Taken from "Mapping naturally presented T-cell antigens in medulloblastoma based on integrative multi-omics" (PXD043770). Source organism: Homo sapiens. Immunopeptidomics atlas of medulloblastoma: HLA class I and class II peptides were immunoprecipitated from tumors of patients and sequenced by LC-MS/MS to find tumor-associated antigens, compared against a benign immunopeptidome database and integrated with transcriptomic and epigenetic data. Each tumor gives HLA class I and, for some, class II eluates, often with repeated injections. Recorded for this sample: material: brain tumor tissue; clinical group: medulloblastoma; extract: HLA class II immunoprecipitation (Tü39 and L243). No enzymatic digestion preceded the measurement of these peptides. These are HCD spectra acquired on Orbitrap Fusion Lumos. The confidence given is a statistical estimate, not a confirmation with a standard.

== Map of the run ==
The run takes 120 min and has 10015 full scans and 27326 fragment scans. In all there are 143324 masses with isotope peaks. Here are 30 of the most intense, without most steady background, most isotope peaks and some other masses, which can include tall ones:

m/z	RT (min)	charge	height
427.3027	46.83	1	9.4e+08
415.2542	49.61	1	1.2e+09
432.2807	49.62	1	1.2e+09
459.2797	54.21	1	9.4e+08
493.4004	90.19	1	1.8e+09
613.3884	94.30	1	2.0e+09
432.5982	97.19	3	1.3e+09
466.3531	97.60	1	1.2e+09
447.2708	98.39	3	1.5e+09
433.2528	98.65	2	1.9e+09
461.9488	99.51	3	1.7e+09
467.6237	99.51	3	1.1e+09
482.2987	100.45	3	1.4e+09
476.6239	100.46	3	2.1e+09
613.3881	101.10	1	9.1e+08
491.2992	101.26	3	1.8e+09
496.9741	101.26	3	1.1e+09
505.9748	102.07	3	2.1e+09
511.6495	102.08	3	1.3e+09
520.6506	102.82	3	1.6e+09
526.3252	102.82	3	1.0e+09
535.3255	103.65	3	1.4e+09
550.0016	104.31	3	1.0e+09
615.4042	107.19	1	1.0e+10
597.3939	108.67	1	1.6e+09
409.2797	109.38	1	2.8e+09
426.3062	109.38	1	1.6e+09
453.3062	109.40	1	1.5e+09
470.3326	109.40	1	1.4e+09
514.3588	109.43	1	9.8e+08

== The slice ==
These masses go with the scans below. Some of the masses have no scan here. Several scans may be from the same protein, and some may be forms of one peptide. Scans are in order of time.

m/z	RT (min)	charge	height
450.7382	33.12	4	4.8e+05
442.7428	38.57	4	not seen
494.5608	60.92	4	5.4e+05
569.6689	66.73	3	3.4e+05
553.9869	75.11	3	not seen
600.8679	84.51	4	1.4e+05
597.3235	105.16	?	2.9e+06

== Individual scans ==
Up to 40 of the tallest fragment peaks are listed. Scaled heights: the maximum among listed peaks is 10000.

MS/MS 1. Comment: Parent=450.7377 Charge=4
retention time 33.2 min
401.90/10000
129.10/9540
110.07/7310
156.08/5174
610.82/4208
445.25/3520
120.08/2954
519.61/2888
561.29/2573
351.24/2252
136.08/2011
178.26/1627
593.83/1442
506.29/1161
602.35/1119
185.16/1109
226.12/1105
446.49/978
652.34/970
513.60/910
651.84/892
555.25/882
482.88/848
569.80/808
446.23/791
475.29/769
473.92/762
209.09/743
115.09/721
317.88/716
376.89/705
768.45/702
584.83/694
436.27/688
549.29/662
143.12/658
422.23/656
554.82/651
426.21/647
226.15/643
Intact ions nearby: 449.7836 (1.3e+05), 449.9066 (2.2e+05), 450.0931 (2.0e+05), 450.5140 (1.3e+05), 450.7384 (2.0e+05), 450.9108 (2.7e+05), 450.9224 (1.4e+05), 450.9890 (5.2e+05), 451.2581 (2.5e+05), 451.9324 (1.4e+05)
Peaks accounted for: 110.07 [Imm-H]; 120.08 [Imm-F]; 156.08 [y1]; 226.12 [b2-H2O]; 426.21 [y4]; 446.23 [precursor-H2O(4+)]; 446.49 [precursor-H2O(4+) 13C]; 473.92 [y12(3+)]; 506.29 [b8(2+)]; 519.61 [y13(3+)]; 554.82 [b9(2+)]; 555.25 [y5]
Interpretation: DKHTIRFIPHENGVH - confident, 99%

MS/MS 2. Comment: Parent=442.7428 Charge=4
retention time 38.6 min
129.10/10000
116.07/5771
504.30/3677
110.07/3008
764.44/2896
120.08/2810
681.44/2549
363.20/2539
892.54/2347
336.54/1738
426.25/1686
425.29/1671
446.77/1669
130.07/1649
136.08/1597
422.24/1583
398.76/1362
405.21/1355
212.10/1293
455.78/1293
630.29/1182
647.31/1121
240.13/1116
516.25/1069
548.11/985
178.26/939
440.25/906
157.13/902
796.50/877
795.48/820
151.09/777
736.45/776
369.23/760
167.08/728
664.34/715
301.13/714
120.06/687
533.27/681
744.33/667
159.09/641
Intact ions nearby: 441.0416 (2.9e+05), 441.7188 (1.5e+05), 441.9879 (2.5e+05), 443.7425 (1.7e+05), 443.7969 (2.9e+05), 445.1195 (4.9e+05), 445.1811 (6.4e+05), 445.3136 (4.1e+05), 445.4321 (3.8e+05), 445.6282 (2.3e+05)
Peaks accounted for: 116.07 [y1]; 120.08 [Imm-F]; 212.10 [internal NP]; 240.13 [b2-H2O]; 336.54 [y9(3+)]; 398.76 [y7(2+)]; 405.21 [b3]; 446.77 [y8-H2O(2+)]; 455.78 [y8(2+)]; 504.30 [y9(2+)]; 516.25 [b4-NH3]; 533.27 [b4]; 630.29 [b5-NH3]; 647.31 [b5]; 681.44 [y6-H2O]; 744.33 [b6-NH3]; 796.50 [y7]; 892.54 [y8-H2O]
Interpretation: KEFQNNPNPRSLVKP - confident, 99%

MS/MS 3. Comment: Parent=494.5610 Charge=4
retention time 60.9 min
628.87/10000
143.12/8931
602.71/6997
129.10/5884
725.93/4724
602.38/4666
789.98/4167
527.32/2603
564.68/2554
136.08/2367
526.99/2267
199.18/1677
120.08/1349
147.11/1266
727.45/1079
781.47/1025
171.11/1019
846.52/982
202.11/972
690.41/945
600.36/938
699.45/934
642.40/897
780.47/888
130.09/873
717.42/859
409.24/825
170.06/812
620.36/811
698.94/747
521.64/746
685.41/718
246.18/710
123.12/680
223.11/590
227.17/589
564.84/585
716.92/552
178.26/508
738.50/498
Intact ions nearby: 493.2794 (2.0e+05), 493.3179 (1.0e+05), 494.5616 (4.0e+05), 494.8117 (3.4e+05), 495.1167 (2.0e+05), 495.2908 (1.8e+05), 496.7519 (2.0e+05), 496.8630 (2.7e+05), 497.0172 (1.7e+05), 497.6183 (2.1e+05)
Peaks accounted for: 120.08 [Imm-F]; 129.10 [y1-H2O]; 130.09 [y1-NH3]; 136.08 [Imm-Y]; 143.12 [a2]; 147.11 [y1]; 171.11 [b2]; 199.18 [internal II-CO]; 227.17 [internal II]; 246.18 [y2]; 409.24 [y3]; 526.99 [y13(3+)]; 527.32 [y13(3+) 13C]; 564.68 [y14(3+)]; 602.38 [y15(3+)]; 602.71 [y15(3+) 13C]; 690.41 [y11(2+)]; 717.42 [y12-NH3(2+)]; 725.93 [y12(2+)]; 727.45 [b13(2+)]; 781.47 [y13-NH3(2+)]; 789.98 [y13(2+)]; 846.52 [y14(2+)]
Interpretation: GIILKAAKRFQINIYVK - confident, 99%

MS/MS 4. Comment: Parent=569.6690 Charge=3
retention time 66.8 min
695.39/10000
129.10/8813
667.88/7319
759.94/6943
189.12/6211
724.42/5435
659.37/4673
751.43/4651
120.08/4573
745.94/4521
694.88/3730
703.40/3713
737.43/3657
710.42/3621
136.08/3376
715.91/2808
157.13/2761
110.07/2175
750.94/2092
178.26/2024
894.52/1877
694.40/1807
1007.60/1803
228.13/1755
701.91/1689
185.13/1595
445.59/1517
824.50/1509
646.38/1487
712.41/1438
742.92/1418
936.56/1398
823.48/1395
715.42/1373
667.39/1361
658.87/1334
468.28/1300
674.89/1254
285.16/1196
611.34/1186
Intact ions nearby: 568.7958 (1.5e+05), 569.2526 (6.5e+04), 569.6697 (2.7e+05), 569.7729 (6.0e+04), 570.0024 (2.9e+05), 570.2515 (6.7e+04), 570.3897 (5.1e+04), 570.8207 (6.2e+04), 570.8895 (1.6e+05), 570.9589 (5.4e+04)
Peaks accounted for: 157.13 [internal IA-CO]; 185.13 [internal IA]; 189.12 [y2]; 228.13 [internal IN]; 285.16 [internal LNG]; 658.87 [b12-H2O(2+)]; 659.37 [b12-NH3(2+)]; 667.39 [a6]; 667.88 [b12(2+)]; 695.39 [b6]; 715.42 [b13-H2O(2+)]; 715.91 [b13-NH3(2+)]; 724.42 [b13(2+)]; 750.94 [b14-H2O(2+)]; 751.43 [b14-NH3(2+)]; 759.94 [b14(2+)]; 823.48 [b7]; 936.56 [b8]
Interpretation: NPVREVKINLNGIAIG - probable, 90%

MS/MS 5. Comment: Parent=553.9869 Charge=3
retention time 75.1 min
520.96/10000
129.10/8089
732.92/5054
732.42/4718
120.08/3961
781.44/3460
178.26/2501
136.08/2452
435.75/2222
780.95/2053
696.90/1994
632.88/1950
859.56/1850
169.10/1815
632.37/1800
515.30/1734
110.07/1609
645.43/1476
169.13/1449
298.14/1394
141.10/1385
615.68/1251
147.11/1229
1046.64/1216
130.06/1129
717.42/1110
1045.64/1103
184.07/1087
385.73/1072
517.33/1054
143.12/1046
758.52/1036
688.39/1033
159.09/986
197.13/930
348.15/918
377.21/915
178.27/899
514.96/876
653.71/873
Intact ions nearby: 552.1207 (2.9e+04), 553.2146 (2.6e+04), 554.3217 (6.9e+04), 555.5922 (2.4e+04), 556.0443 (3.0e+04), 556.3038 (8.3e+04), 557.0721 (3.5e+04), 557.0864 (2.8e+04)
Peaks accounted for: 120.08 [Imm-F]; 129.10 [y1-H2O]; 147.11 [y1]; 159.09 [Imm-W]; 169.13 [a2]; 197.13 [b2]; 298.14 [internal PAE]; 348.15 [internal AEF]; 517.33 [y5]; 520.96 [y14(3+)]; 632.37 [y11(2+)]; 632.88 [y11(2+) 13C]; 645.43 [y6]; 688.39 [y12-NH3(2+)]; 696.90 [y12(2+)]; 732.42 [y13(2+)]; 732.92 [y13(2+) 13C]; 758.52 [y7]; 780.95 [y14(2+)]; 781.44 [y14(2+) 13C]; 859.56 [y8]; 1045.64 [y9]; 1046.64 [y9 13C]
Interpretation: VPAEFAWTIKLTGVK - confident, 99%

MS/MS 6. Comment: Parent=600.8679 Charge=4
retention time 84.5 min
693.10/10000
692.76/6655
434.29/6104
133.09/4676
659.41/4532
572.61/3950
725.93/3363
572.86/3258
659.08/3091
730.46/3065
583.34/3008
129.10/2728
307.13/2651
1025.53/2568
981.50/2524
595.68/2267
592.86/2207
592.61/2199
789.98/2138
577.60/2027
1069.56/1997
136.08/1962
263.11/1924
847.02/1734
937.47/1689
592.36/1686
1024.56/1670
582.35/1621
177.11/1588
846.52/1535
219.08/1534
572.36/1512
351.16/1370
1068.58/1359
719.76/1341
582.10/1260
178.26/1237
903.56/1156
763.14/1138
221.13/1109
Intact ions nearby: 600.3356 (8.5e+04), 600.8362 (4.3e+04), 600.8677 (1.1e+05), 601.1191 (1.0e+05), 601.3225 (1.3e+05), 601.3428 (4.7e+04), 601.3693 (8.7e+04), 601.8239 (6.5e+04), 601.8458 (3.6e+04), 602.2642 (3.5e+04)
Relative to scan 3, the neutral mass is about 425.23 Da heavier. Shared peaks include scan 3's y12(2+), y13(2+) and y14(2+).
Peaks accounted for: 129.10 [y1-H2O]; 136.08 [Imm-Y]; 572.36 [y20(4+)]; 572.61 [y20(4+) 13C]; 572.86 [y20(4+) 13C2]; 659.08 [y17(3+)]; 659.41 [y17(3+) 13C]; 692.76 [y18(3+)]; 693.10 [y18(3+) 13C]; 725.93 [y12(2+)]; 730.46 [y19(3+)]; 789.98 [y13(2+)]; 846.52 [y14(2+)]; 847.02 [y14(2+) 13C]
Interpretation: NPLTGIILKAAKRFQINIYVK - probable, 90%

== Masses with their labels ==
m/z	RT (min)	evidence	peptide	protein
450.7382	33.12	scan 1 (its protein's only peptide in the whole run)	DKHTIRFIPHENGVH	FLNC (rests on one peptide)
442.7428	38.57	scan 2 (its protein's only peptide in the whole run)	KEFQNNPNPRSLVKP	ITGAM (rests on one peptide)
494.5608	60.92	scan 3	GIILKAAKRFQINIYVK	SCARB2
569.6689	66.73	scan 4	NPVREVKINLNGIAIG	CPVL
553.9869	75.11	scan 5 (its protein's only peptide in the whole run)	VPAEFAWTIKLTGVK	FUCA1 (rests on one peptide)
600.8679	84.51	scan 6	NPLTGIILKAAKRFQINIYVK	SCARB2
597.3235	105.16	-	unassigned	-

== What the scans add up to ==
- Scans 3 and 6: 2 peptides of Lysosome membrane protein 2 (SCARB2, Q14108). These scans cover residues 370-390 of its 478 residues.